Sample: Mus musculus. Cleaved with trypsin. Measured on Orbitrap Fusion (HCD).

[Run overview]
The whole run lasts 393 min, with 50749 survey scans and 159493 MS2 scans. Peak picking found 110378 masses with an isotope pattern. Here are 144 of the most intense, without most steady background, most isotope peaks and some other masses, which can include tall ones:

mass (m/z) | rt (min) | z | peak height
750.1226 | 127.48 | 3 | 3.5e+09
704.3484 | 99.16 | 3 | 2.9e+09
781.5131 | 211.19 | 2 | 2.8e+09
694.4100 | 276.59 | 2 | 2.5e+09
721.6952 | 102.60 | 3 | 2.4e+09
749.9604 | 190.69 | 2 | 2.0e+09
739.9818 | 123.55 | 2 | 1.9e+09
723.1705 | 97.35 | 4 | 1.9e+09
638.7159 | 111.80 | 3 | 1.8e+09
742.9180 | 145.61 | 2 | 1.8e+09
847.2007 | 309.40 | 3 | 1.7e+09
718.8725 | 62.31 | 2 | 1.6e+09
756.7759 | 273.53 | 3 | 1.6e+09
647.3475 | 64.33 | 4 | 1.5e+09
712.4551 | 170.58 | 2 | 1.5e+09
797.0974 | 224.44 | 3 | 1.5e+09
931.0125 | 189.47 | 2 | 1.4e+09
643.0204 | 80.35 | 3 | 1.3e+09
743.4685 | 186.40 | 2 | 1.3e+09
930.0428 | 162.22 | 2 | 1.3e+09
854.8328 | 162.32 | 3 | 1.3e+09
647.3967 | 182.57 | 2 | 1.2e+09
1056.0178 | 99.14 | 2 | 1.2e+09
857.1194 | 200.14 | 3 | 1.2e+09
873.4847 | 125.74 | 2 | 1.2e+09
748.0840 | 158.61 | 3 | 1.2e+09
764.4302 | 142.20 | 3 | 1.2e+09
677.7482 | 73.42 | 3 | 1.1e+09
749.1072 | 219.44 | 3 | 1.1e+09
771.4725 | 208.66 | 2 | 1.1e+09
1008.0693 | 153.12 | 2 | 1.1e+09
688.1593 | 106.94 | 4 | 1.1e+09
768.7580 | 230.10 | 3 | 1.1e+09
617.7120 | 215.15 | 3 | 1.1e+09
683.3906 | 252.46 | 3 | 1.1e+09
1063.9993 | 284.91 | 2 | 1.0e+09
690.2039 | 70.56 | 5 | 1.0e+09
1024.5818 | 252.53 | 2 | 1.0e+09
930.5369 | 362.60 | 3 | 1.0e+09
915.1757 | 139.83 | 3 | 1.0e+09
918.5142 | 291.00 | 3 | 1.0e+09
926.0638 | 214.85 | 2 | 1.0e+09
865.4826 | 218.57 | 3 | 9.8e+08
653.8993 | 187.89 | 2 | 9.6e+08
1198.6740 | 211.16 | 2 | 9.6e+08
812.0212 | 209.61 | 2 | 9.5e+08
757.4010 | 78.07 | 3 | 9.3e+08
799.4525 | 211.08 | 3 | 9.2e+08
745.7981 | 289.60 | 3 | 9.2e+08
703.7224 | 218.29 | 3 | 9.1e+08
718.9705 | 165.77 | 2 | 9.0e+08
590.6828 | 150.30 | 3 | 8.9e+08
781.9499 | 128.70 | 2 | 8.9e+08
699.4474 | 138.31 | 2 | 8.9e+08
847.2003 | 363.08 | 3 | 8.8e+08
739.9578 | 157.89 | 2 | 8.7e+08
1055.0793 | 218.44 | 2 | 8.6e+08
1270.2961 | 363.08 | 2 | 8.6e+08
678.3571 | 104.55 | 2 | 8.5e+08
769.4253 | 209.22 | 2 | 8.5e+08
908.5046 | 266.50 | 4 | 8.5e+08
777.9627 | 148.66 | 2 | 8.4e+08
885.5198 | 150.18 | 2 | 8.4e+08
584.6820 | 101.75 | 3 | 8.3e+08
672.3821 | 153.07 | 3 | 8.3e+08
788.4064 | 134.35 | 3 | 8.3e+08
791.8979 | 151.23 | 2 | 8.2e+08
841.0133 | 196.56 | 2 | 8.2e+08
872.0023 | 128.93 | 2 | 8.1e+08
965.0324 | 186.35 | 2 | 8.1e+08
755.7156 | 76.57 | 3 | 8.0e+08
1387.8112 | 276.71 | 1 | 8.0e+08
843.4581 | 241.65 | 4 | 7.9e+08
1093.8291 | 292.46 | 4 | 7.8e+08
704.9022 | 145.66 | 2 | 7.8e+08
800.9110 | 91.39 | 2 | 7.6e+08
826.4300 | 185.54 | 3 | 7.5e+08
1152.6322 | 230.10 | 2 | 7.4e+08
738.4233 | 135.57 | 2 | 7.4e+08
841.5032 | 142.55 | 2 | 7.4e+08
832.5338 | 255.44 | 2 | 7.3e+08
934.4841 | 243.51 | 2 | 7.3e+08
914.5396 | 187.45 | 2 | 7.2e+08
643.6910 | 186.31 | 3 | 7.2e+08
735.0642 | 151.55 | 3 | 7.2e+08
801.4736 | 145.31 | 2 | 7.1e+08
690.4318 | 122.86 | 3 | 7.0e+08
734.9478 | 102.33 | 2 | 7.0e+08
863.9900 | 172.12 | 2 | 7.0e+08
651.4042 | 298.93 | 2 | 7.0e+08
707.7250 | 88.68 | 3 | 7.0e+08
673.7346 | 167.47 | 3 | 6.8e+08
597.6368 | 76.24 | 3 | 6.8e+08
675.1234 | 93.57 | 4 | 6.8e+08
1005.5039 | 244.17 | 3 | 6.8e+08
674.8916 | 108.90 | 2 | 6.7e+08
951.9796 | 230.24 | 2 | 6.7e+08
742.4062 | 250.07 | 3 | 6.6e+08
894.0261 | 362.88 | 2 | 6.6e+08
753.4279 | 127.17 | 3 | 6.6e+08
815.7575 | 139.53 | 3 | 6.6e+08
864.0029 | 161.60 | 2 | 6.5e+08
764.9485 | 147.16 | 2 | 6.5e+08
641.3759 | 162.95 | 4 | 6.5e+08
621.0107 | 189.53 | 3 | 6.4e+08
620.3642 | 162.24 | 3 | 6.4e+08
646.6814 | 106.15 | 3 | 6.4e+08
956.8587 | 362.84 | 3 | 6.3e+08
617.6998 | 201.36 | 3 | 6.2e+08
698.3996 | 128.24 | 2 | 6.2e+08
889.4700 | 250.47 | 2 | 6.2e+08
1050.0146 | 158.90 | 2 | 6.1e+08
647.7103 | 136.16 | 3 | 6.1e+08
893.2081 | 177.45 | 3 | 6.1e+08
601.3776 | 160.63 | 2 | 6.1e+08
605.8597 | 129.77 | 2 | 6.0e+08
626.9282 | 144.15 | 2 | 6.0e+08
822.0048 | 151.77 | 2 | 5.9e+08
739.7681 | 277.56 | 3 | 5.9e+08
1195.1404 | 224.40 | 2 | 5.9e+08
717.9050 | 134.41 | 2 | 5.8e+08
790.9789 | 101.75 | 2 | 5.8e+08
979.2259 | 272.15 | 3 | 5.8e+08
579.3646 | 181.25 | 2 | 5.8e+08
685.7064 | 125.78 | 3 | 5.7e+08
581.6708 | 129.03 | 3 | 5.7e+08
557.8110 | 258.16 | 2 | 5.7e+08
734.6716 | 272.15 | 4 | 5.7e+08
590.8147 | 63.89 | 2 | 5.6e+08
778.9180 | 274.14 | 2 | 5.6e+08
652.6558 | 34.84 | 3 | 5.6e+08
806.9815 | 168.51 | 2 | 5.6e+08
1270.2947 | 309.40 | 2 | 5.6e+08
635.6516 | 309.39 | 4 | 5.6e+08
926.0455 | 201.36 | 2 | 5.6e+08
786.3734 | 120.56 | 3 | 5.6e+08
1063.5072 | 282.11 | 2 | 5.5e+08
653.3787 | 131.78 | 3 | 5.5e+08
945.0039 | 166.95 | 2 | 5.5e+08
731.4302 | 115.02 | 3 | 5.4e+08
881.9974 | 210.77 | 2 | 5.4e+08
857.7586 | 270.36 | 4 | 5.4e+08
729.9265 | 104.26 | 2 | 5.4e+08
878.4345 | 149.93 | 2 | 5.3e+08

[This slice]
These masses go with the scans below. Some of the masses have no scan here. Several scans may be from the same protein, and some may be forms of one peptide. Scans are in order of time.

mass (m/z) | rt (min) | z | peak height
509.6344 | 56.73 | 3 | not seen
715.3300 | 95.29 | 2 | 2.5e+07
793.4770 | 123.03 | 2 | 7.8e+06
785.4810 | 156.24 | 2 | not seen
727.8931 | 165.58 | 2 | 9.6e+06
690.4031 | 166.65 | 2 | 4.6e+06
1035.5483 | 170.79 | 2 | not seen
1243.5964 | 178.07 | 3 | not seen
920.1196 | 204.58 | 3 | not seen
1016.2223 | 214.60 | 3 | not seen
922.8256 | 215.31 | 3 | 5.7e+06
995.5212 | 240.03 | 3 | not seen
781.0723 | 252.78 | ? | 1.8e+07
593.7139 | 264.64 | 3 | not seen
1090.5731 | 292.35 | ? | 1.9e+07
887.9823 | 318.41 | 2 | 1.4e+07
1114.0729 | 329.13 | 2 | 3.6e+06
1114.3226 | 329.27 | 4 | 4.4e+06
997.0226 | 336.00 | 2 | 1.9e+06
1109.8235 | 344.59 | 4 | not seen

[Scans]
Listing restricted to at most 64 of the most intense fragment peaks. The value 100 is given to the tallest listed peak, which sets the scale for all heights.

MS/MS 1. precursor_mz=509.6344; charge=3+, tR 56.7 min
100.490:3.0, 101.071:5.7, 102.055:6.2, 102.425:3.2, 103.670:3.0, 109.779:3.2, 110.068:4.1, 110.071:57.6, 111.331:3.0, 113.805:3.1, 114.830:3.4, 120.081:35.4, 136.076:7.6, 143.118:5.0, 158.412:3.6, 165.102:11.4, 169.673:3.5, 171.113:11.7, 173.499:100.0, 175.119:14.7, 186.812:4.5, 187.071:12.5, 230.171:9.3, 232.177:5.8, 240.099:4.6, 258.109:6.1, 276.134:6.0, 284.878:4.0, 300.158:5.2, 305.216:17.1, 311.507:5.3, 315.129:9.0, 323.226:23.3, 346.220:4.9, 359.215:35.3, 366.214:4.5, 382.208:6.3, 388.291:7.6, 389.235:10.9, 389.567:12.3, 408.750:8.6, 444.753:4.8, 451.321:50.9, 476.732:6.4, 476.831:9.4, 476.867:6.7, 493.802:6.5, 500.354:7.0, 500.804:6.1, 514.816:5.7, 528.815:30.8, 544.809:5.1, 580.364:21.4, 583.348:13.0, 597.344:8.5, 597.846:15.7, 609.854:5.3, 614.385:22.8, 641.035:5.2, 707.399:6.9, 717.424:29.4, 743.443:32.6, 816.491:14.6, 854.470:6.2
Candidate sequences: not identified

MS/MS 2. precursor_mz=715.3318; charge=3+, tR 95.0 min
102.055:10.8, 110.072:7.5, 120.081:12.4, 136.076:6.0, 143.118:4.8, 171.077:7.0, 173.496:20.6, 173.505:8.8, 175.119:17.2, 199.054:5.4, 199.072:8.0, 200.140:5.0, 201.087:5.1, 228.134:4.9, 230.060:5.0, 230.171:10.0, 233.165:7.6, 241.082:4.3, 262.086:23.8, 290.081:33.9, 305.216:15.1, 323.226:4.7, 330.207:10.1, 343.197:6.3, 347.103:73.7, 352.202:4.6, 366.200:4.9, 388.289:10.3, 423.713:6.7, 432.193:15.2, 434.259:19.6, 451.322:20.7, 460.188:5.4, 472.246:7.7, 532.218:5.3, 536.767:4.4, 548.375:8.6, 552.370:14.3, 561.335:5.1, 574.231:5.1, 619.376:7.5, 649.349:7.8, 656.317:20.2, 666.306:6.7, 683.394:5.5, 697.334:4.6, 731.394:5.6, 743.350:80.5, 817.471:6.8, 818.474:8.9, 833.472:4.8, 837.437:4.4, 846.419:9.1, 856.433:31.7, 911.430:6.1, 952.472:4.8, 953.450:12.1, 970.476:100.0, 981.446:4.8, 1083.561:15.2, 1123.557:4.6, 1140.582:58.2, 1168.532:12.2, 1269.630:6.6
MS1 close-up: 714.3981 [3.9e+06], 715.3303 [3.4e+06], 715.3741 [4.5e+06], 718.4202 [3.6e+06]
Candidate sequences: not identified

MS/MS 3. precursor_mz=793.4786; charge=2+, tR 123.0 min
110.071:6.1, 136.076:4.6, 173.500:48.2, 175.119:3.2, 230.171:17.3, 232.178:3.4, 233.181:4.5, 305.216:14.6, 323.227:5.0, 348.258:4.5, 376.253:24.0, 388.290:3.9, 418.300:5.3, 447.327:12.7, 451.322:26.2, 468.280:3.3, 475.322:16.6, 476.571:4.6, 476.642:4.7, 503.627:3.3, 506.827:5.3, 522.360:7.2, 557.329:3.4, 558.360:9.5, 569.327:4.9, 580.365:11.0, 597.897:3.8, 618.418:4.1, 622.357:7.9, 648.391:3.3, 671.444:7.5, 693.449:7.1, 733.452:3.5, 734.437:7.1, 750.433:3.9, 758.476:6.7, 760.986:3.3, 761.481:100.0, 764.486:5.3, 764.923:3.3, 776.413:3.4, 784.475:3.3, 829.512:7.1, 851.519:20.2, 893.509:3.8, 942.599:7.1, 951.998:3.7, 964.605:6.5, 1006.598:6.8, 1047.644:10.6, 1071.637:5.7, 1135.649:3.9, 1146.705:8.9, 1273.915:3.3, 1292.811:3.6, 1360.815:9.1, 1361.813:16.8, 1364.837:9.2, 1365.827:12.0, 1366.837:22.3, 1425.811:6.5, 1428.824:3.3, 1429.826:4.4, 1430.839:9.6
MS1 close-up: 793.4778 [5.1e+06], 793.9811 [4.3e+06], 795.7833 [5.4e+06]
Candidate sequences: {"[TMTpro]-AVM[Oxidation]ISAIEK[TMTpro]": "99%"}
Marked peaks: 305.216 [cleaved tag] | 348.258 [a1] | 376.253 [b1] | 447.327 [a2] | 451.322 [y1] | 475.322 [b2] | 558.360 [b3-CH4SO] | 580.365 [y2] | 622.357 [b3] | 671.444 [b4-CH4SO] | 693.449 [y3] | 758.476 [b5-CH4SO] | 761.481 [precursor-CH4SO²⁺] | 764.486 [y4] | 784.475 [precursor-H2O²⁺] | 829.512 [b6-CH4SO] | 851.519 [y5] | 893.509 [b6] | 942.599 [b7-CH4SO] | 964.605 [y6] | 1006.598 [b7] | 1047.644 [y7-CH4SO] | 1071.637 [b8-CH4SO] | 1135.649 [b8] | 1146.705 [y8-CH4SO]

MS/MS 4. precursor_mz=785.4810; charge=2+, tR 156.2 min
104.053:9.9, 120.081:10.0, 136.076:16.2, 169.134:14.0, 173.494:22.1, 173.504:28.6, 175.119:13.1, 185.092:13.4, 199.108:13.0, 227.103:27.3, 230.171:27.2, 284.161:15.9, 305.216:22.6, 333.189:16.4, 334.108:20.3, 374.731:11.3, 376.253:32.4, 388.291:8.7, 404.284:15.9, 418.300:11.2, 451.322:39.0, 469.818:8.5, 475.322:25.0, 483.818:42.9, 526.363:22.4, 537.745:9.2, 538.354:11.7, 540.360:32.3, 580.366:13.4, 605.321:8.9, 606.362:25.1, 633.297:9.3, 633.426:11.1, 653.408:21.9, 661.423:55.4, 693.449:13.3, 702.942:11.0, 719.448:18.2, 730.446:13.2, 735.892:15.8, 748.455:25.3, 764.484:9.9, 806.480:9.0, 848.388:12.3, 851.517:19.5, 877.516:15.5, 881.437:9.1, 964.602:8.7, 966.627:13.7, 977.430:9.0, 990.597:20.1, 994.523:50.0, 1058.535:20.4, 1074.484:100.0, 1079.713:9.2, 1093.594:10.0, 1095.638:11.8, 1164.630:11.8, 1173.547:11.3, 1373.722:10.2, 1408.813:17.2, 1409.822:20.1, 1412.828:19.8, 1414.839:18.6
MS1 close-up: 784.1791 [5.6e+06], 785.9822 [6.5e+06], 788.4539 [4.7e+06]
Compared with scan 3, this peptide measures about 16.00 Da lighter. Shared peaks include that scan's b1, b2, y1, y2, y3, y4, y5 and y6. Moved by the same mass: scan 3's b3 to 606.362, b6 to 877.516, b7 to 990.597.
Candidate sequences: {"[TMTpro]-AVMISAIEK[TMTpro]": "99%"}
Marked peaks: 104.053 [Imm-M] | 305.216 [cleaved tag] | 376.253 [b1] | 451.322 [y1] | 475.322 [b2] | 580.366 [y2] | 606.362 [b3] | 693.449 [y3] | 719.448 [b4] | 764.484 [y4] | 806.480 [b5] | 851.517 [y5] | 877.516 [b6] | 964.602 [y6] | 990.597 [b7] | 1095.638 [y7]

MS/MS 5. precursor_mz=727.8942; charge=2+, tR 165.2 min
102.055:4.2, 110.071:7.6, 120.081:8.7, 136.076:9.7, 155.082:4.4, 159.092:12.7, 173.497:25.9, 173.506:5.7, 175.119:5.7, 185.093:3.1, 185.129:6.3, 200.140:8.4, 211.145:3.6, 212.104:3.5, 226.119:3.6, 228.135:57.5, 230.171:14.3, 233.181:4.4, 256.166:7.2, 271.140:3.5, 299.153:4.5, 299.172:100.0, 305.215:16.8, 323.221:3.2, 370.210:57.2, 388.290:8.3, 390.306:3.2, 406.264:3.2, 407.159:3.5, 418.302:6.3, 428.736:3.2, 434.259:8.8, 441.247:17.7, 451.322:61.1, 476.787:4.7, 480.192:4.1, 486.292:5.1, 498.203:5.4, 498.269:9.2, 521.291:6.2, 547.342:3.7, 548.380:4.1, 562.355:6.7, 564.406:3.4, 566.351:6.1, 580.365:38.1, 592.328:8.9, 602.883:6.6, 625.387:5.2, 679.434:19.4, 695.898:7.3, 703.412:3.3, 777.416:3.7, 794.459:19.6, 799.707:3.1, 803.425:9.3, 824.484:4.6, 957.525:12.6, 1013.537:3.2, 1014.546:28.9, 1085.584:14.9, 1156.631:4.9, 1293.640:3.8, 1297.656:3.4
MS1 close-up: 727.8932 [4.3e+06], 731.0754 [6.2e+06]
Candidate sequences: unassigned

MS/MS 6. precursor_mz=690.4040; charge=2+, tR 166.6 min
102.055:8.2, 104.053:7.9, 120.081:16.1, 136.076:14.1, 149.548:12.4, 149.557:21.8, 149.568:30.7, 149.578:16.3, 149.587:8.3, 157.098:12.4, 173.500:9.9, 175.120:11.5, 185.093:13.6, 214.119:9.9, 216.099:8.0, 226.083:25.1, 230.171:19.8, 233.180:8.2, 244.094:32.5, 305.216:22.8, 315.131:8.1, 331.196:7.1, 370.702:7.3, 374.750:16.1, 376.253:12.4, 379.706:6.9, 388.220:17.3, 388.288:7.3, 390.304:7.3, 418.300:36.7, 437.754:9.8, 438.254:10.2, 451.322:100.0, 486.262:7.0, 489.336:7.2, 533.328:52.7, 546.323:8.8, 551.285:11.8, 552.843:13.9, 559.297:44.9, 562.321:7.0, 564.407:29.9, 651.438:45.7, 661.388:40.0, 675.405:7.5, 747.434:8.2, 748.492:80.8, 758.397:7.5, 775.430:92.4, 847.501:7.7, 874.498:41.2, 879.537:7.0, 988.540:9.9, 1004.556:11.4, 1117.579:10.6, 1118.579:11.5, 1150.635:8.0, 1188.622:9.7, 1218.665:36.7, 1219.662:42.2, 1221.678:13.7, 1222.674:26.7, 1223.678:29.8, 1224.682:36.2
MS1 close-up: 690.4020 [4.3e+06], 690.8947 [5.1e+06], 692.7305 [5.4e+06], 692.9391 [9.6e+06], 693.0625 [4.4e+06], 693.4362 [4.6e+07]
Candidate sequences: {"[TMTpro]-AGELIGNFVR": "90%"}
Marked peaks: 102.055 [Imm-E] | 120.081 [Imm-F] | 175.120 [y1] | 305.216 [cleaved tag] | 376.253 [b1] | 562.321 [b3] | 675.405 [b4] | 1004.556 [y9]
Probably co-isolated: [TMTpro]-LDQNVNEAMPSLK[TMTpro], 3+, precursor 689.72. Ions: 451.322 [y1] | 533.328 [b2] | 564.407 [y2] | 651.438 [y3] | 661.388 [b3] | 748.492 [y4] | 775.430 [b4] | 874.498 [b5] | 879.537 [y5] | 988.540 [b6] | 1117.579 [b7] | 1188.622 [b8]

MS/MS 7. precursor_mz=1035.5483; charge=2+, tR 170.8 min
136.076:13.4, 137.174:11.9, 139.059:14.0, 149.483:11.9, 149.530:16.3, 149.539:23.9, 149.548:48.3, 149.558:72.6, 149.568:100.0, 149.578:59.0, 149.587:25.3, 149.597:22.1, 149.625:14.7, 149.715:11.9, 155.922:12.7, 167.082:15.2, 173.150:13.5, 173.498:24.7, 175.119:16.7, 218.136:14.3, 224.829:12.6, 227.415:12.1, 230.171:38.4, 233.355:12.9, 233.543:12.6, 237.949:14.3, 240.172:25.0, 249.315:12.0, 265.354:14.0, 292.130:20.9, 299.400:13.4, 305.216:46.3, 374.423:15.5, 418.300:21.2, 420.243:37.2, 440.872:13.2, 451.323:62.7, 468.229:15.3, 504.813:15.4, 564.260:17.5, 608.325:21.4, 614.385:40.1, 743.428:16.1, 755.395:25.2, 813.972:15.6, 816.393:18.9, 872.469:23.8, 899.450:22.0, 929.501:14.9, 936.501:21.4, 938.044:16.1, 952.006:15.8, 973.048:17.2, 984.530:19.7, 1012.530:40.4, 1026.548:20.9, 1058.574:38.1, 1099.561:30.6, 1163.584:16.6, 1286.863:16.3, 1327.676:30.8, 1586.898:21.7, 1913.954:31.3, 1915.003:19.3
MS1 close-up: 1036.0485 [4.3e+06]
Candidate sequences: {"[TMTpro]-DTSFSGLSVEEYK[TMTpro]": "99%"}
Marked peaks: 136.076 [Imm-Y] | 292.130 [int FSG] | 305.216 [cleaved tag] | 420.243 [b1] | 451.323 [y1] | 608.325 [b3] | 614.385 [y2] | 743.428 [y3] | 755.395 [b4] | 872.469 [y4] | 899.450 [b6] | 1012.530 [b7] | 1026.548 [precursor-H2O²⁺] | 1058.574 [y6] | 1099.561 [b8] | 1327.676 [b10]

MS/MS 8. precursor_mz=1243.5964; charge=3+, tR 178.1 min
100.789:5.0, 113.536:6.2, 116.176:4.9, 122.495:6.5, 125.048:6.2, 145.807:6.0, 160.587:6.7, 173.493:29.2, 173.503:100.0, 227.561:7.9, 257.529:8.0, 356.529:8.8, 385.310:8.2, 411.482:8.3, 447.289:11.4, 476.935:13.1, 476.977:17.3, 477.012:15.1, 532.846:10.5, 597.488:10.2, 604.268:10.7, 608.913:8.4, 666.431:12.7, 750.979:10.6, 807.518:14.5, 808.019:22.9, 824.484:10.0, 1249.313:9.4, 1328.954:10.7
Candidate sequences: no reliable match

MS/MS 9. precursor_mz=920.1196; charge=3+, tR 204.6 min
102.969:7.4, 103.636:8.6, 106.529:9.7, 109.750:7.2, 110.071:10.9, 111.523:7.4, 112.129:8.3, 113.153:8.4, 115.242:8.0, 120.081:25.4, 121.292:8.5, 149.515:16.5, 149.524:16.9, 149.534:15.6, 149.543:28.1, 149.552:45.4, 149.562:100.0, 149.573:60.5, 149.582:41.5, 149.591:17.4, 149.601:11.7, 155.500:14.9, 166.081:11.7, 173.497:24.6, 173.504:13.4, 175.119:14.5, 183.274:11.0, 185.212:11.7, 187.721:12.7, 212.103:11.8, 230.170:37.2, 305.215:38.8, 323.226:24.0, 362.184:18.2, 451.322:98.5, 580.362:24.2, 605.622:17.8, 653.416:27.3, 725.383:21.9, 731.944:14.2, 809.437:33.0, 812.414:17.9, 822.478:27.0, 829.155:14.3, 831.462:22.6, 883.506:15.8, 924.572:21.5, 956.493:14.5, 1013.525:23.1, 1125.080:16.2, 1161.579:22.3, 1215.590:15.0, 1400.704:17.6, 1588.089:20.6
Candidate sequences: {"[TMTpro]-DTGFSQDSSLQQFGFNDEK[TMTpro]": "90%"}
Marked peaks: 120.081 [Imm-F] | 305.215 [cleaved tag] | 451.322 [y1] | 580.362 [y2] | 725.383 [b4] | 809.437 [y4] | 812.414 [b5] | 956.493 [y5] | 1013.525 [y6]

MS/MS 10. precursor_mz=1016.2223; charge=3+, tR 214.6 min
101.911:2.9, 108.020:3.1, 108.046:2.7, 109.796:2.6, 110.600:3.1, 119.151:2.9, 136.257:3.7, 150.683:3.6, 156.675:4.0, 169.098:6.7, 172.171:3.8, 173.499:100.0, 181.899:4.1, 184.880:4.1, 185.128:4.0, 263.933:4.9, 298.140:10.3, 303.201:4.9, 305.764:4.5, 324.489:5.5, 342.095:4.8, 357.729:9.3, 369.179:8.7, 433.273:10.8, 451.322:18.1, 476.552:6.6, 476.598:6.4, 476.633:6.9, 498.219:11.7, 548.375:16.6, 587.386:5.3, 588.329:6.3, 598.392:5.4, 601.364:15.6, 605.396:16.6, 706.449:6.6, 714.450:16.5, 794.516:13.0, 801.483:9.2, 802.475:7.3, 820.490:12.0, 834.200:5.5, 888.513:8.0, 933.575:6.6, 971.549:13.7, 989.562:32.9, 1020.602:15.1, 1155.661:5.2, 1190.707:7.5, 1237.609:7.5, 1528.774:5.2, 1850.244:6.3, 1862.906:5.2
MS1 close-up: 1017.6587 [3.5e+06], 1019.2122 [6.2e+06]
Candidate sequences: {"[TMTpro]-GAPAISSTPAEAELAGEGISINTGPK[TMTpro]": "99%"}
Marked peaks: 169.098 [int AP] | 185.128 [int AI] | 298.140 [int PAE] | 303.201 [y3²⁺] | 369.179 [int PAEA] | 433.273 [b2] | 451.322 [y1] | 498.219 [int PAEAE] | 548.375 [y2] | 587.386 [y3-H2O] | 601.364 [b4] | 605.396 [y3] | 706.449 [y4] | 714.450 [b5] | 801.483 [b6] | 802.475 [y5-H2O] | 820.490 [y5] | 888.513 [b7] | 933.575 [y6] | 971.549 [b8-H2O] | 989.562 [b8] | 1020.602 [y7] | 1190.707 [y9]

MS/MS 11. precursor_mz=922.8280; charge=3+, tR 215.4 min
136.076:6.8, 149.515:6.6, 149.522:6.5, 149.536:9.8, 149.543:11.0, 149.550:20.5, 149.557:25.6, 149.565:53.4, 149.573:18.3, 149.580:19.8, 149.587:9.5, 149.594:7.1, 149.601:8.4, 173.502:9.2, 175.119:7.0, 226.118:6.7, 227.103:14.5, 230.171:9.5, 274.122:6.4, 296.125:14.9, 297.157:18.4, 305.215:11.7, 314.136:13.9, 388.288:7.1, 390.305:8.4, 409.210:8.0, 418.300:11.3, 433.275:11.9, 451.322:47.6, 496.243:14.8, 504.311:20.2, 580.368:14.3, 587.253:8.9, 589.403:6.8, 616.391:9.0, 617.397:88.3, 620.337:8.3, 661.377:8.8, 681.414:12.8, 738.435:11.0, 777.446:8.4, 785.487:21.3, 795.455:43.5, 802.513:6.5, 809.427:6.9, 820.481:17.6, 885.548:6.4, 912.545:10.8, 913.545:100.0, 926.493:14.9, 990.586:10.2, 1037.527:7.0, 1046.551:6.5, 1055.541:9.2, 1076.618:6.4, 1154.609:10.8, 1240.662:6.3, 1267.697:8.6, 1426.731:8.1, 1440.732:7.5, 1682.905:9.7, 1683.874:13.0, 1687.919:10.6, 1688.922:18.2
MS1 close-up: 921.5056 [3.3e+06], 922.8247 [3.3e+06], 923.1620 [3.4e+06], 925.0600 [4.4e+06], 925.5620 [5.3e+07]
Candidate sequences: {"[TMTpro]-QALPAQPESLC[Carbamidomethyl]IVEMGGTEK[TMTpro]": "99%"}
Marked peaks: 226.118 [int QP] | 227.103 [int PE] | 274.122 [int LC[Carbamidomethyl]] | 296.125 [int PES-H2O] | 297.157 [int PAQ] | 305.215 [cleaved tag] | 314.136 [int PES] | 433.275 [b1] | 451.322 [y1] | 504.311 [b2] | 580.368 [y2] | 587.253 [int PESLC[Carbamidomethyl]] | 589.403 [a3] | 617.397 [b3] | 681.414 [y3] | 738.435 [y4] | 777.446 [y5-H2O] | 785.487 [b5] | 795.455 [y5] | 885.548 [a6] | 913.545 [b6] | 926.493 [y6] | 1037.527 [y7-H2O] | 1055.541 [y7] | 1154.609 [y8] | 1267.697 [y9]

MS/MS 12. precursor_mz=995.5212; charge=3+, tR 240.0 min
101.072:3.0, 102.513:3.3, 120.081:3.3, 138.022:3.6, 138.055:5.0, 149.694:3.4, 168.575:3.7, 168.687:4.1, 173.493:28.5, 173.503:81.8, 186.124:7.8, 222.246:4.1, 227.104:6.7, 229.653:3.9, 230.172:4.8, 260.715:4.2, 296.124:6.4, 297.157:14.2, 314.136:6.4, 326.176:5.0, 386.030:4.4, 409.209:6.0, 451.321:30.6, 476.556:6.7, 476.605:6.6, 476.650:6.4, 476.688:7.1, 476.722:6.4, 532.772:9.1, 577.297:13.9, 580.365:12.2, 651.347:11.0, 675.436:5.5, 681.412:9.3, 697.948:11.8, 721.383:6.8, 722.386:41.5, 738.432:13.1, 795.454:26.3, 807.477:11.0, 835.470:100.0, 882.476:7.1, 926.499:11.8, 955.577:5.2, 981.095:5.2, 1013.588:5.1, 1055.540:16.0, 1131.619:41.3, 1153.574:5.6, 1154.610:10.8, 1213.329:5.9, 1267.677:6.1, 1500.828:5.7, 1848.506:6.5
Against scan 11, the neutral mass is about 218.08 Da heavier. The peaks in common include that scan's y1, y2, y3, y4, y5, y6, y7 and y8. Shifted by that mass: scan 11's b1 to 651.347 (b3 here), b2 to 722.386 (b4 here), b3 to 835.470 (b5 here), b6 to 1131.619 (b8 here).
Candidate sequences: {"[TMTpro]-SMQALPAQPESLC[Carbamidomethyl]IVEMGGTEK[TMTpro]": "99%"}
Marked peaks: 101.072 [Imm-Q] | 227.104 [int PE] | 296.124 [int PES-H2O] | 297.157 [int PAQ] | 314.136 [int PES] | 451.321 [y1] | 580.365 [y2] | 651.347 [b3] | 681.412 [y3] | 722.386 [b4] | 738.432 [y4] | 795.454 [y5] | 807.477 [a5] | 835.470 [b5] | 926.499 [y6] | 1055.540 [y7] | 1131.619 [b8] | 1154.610 [y8]

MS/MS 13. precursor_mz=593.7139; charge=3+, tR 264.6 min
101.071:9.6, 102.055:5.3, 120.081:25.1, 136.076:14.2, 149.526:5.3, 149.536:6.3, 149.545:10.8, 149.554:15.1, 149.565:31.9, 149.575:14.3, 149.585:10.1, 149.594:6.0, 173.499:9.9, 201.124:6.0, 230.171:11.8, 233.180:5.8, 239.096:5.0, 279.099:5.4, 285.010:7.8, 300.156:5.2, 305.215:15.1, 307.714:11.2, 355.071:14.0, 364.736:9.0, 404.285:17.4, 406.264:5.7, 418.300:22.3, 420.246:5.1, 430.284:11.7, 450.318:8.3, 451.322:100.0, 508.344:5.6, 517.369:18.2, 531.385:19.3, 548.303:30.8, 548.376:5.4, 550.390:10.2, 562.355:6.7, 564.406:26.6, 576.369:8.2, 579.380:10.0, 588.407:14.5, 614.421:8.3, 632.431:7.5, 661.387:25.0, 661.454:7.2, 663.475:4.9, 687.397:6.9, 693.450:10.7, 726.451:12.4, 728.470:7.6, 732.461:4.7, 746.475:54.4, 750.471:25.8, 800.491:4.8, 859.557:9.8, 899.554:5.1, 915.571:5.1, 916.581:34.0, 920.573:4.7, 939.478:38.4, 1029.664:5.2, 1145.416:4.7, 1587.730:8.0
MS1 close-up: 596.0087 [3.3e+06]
Candidate sequences: {"[TMTpro]-LLTNLGLGEIK[TMTpro]": "99%"}
Marked peaks: 102.055 [Imm-E] | 300.156 [int LGE] | 305.215 [cleaved tag] | 418.300 [b1] | 451.322 [y1] | 531.385 [b2] | 564.406 [y2] | 614.421 [b3-H2O] | 632.431 [b3] | 693.450 [y3] | 728.470 [b4-H2O] | 732.461 [y4-H2O] | 746.475 [b4] | 750.471 [y4] | 859.557 [b5] | 899.554 [b6-NH3] | 916.581 [b6] | 920.573 [y6] | 1029.664 [b7]

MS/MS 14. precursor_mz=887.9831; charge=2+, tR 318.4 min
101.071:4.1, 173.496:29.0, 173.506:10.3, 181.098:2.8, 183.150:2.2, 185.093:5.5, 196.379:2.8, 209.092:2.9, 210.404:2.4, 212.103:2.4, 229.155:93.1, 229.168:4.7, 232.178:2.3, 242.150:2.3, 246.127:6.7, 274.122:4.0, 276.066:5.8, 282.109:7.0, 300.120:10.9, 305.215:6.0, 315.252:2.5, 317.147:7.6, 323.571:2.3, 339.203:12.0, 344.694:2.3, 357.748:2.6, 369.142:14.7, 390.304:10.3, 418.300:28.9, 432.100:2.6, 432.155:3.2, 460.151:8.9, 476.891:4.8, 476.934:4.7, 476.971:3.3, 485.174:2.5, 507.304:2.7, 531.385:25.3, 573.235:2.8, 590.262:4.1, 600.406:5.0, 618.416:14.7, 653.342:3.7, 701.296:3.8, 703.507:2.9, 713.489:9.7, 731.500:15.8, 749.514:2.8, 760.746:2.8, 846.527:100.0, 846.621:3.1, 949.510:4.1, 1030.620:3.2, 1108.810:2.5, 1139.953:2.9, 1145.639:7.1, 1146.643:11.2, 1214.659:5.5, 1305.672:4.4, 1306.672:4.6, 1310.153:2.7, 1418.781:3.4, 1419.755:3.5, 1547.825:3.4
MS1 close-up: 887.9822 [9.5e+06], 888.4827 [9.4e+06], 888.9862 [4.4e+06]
Candidate sequences: {"[TMTpro]-IISLDPSDC[Carbamidomethyl]LQPL": "99%"}
Marked peaks: 101.071 [Imm-Q] | 185.093 [int PS] | 229.155 [y2] | 242.150 [int LQ] | 246.127 [int C[Carbamidomethyl]L-CO] | 274.122 [int C[Carbamidomethyl]L] | 276.066 [int DC[Carbamidomethyl]] | 282.109 [int DPS-H2O] | 300.120 [int DPS] | 305.215 [cleaved tag] | 339.203 [y3-H2O] | 390.304 [a1] | 418.300 [b1] | 460.151 [int PSDC[Carbamidomethyl]] | 531.385 [b2] | 573.235 [int PSDC[Carbamidomethyl]L] | 600.406 [b3-H2O] | 618.416 [b3] | 701.296 [int PSDC[Carbamidomethyl]LQ] | 703.507 [a4] | 713.489 [b4-H2O] | 731.500 [b4] | 846.527 [b5] | 1030.620 [b7] | 1145.639 [b8] | 1305.672 [b9] | 1306.672 [b9 M+1]

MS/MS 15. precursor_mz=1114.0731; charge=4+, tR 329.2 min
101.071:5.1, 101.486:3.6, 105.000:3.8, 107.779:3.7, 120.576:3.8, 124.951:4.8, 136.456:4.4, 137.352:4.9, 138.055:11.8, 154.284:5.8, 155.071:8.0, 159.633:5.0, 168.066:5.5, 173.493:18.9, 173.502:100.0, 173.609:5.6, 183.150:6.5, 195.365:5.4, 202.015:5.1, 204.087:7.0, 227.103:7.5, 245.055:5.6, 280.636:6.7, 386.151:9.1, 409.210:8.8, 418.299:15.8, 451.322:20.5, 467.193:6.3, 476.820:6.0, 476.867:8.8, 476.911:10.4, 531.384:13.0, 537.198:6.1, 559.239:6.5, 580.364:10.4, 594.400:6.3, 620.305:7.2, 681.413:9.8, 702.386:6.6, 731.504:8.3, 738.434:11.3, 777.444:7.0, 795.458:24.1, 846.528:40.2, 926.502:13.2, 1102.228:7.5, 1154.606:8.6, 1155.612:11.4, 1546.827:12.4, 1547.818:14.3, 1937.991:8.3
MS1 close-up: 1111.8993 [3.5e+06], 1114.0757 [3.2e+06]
Candidate sequences: {"[TMTpro]-IISLDPSDC[Carbamidomethyl]LQPLSM[Oxidation]QALPAQPESLC[Carbamidomethyl]IVEMGGTEK[TMTpro] via the M+1 peak": "75%"}
Marked peaks: 101.071 [Imm-Q] | 418.299 [b1] | 451.322 [y1] | 531.384 [b2] | 580.364 [y2] | 681.413 [y3] | 731.504 [b4] | 738.434 [y4] | 777.444 [y5-H2O] | 795.458 [y5] | 846.528 [b5] | 926.502 [y6] | 1154.606 [y8] | 1155.612 [y8 M+1] | 1546.827 [b11] | 1547.818 [b11 M+1]

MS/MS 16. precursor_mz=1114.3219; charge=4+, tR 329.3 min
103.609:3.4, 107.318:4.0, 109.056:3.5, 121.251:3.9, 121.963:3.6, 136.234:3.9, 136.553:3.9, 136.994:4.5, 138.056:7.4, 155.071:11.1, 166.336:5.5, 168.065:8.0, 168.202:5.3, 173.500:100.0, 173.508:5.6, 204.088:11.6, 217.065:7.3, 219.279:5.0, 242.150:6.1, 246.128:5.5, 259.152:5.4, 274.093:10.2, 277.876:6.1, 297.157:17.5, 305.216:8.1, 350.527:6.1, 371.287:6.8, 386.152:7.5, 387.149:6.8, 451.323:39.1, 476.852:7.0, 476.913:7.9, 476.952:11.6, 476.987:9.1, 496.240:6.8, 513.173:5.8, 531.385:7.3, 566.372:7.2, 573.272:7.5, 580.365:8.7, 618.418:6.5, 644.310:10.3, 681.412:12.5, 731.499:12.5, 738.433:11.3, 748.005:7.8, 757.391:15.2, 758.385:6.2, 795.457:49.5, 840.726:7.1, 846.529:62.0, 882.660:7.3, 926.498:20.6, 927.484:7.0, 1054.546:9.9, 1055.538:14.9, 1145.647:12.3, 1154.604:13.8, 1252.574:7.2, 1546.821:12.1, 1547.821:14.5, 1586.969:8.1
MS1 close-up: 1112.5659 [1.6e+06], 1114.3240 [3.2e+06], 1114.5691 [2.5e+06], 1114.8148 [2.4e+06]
Candidate sequences: {"[TMTpro]-IISLDPSDC[Carbamidomethyl]LQPLSM[Oxidation]QALPAQPESLC[Carbamidomethyl]IVEMGGTEK[TMTpro] via the M+2 peak": "70%"}
Marked peaks: 297.157 [int PAQ] | 305.216 [cleaved tag] | 451.323 [y1] | 531.385 [b2] | 573.272 [int PLSM[Oxidation]Q] | 580.365 [y2] | 618.418 [b3] | 644.310 [int PLSM[Oxidation]QA] | 681.412 [y3] | 731.499 [b4] | 738.433 [y4] | 795.457 [y5] | 846.529 [b5] | 926.498 [y6] | 927.484 [y14²⁺] | 1055.538 [y7] | 1145.647 [b8] | 1154.604 [y8] | 1546.821 [b11] | 1547.821 [b11 M+1]

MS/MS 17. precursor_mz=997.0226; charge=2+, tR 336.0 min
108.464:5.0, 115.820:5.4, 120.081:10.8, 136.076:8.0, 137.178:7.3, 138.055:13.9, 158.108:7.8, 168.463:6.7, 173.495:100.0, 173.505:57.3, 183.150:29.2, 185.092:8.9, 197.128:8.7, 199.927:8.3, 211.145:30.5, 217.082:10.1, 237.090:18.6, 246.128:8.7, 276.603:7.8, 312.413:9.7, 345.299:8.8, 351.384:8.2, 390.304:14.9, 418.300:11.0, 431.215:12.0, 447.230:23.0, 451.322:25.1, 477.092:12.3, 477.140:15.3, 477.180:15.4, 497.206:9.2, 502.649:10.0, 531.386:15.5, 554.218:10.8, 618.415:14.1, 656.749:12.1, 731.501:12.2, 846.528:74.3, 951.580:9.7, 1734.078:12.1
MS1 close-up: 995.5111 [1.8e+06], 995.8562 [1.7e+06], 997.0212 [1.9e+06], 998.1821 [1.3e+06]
Against scan 14, the neutral mass is about 218.08 Da heavier. The peaks in common include that scan's b1, b2, b3, b4 and b5. Moved by the same mass: scan 14's y2 to 447.230 (y4 here).
Candidate sequences: {"[TMTpro]-IISLDPSDC[Carbamidomethyl]LQPLSM": "99%"}
Marked peaks: 237.090 [y2] | 390.304 [a1] | 418.300 [b1] | 447.230 [y4] | 531.386 [b2] | 618.415 [b3] | 731.501 [b4] | 846.528 [b5]

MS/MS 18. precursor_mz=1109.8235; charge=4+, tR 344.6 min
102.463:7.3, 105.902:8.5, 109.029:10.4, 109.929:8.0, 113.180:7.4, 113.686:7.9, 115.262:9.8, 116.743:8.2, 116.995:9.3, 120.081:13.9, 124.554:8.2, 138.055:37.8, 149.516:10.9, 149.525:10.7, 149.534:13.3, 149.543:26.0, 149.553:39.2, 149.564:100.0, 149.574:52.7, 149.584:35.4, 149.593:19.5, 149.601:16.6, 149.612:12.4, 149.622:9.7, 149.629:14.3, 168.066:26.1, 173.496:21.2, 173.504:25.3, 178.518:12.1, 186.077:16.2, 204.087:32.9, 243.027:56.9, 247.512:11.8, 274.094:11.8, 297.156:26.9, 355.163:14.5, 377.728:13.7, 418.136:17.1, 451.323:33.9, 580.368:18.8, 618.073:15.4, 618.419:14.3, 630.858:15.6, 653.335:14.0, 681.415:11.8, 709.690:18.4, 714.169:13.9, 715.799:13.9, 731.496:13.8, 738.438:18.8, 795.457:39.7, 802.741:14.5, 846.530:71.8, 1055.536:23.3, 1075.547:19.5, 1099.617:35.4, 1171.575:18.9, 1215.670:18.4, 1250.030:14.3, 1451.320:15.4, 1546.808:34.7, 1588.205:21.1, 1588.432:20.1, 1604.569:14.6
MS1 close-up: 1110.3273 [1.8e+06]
Relative to scan 12, the neutral mass is about 1451.72 Da heavier. Recurring here: that scan's y1, y2, y3, y4, y5 and y7.
Candidate sequences: {"[TMTpro]-IISLDPSDC[Carbamidomethyl]LQPLSMQALPAQPESLC[Carbamidomethyl]IVEMGGTEK[TMTpro]": "90%"}
Marked peaks: 297.156 [int PAQ] | 355.163 [int QPE] | 451.323 [y1] | 580.368 [y2] | 618.419 [b3] | 681.415 [y3] | 731.496 [b4] | 738.438 [y4] | 795.457 [y5] | 846.530 [b5] | 1055.536 [y7] | 1075.547 [y17²⁺] | 1546.808 [b11]

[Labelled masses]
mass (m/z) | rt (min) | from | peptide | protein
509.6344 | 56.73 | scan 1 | no label | -
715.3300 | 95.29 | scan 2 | no label | -
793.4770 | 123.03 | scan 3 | [TMTpro]-AVM[Oxidation]ISAIEK[TMTpro] | Sf3b3
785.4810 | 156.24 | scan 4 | [TMTpro]-AVMISAIEK[TMTpro] | Sf3b3
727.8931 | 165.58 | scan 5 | no label | -
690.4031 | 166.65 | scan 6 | [TMTpro]-AGELIGNFVR | Pdcl
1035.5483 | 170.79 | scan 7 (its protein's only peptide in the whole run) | [TMTpro]-DTSFSGLSVEEYK[TMTpro] | Uqcc2 (rests on one peptide)
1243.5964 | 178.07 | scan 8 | no label | -
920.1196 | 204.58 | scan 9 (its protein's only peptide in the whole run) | [TMTpro]-DTGFSQDSSLQQFGFNDEK[TMTpro] | Ppp6r3 (rests on one peptide)
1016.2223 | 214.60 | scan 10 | [TMTpro]-GAPAISSTPAEAELAGEGISINTGPK[TMTpro] | Pdcl
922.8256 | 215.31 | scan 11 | [TMTpro]-QALPAQPESLC[Carbamidomethyl]IVEMGGTEK[TMTpro] | Sf3b3
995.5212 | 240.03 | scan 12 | [TMTpro]-SMQALPAQPESLC[Carbamidomethyl]IVEMGGTEK[TMTpro] | Sf3b3
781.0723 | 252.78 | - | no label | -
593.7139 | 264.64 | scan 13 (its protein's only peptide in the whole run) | [TMTpro]-LLTNLGLGEIK[TMTpro] | Slc39a10 (rests on one peptide)
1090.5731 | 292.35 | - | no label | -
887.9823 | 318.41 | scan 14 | [TMTpro]-IISLDPSDC[Carbamidomethyl]LQPL | Sf3b3
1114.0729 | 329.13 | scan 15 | [TMTpro]-IISLDPSDC[Carbamidomethyl]LQPLSM[Oxidation]QALPAQPESLC[Carbamidomethyl]IVEMGGTEK[TMTpro] via the M+1 peak (uncertain) | Sf3b3, if the peptide is right
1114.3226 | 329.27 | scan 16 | [TMTpro]-IISLDPSDC[Carbamidomethyl]LQPLSM[Oxidation]QALPAQPESLC[Carbamidomethyl]IVEMGGTEK[TMTpro] via the M+2 peak (uncertain) | Sf3b3, if the peptide is right
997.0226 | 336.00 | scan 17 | [TMTpro]-IISLDPSDC[Carbamidomethyl]LQPLSM | Sf3b3
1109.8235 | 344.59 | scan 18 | [TMTpro]-IISLDPSDC[Carbamidomethyl]LQPLSMQALPAQPESLC[Carbamidomethyl]IVEMGGTEK[TMTpro] | Sf3b3

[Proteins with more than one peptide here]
- Scans 3, 4, 11, 12, 14, 17 and 18: 6 peptides of Splicing factor 3B subunit 3 (Sf3b3, Q921M3). These scans cover residues 129-137 and 616-650 of its 1217 residues. Scans 15 and 16 may belong here too.
- Scans 6 and 10: 2 peptides of Phosducin-like protein (Pdcl, Q9DBX2). These scans cover residues 35-60 and 241-250 of its 301 residues.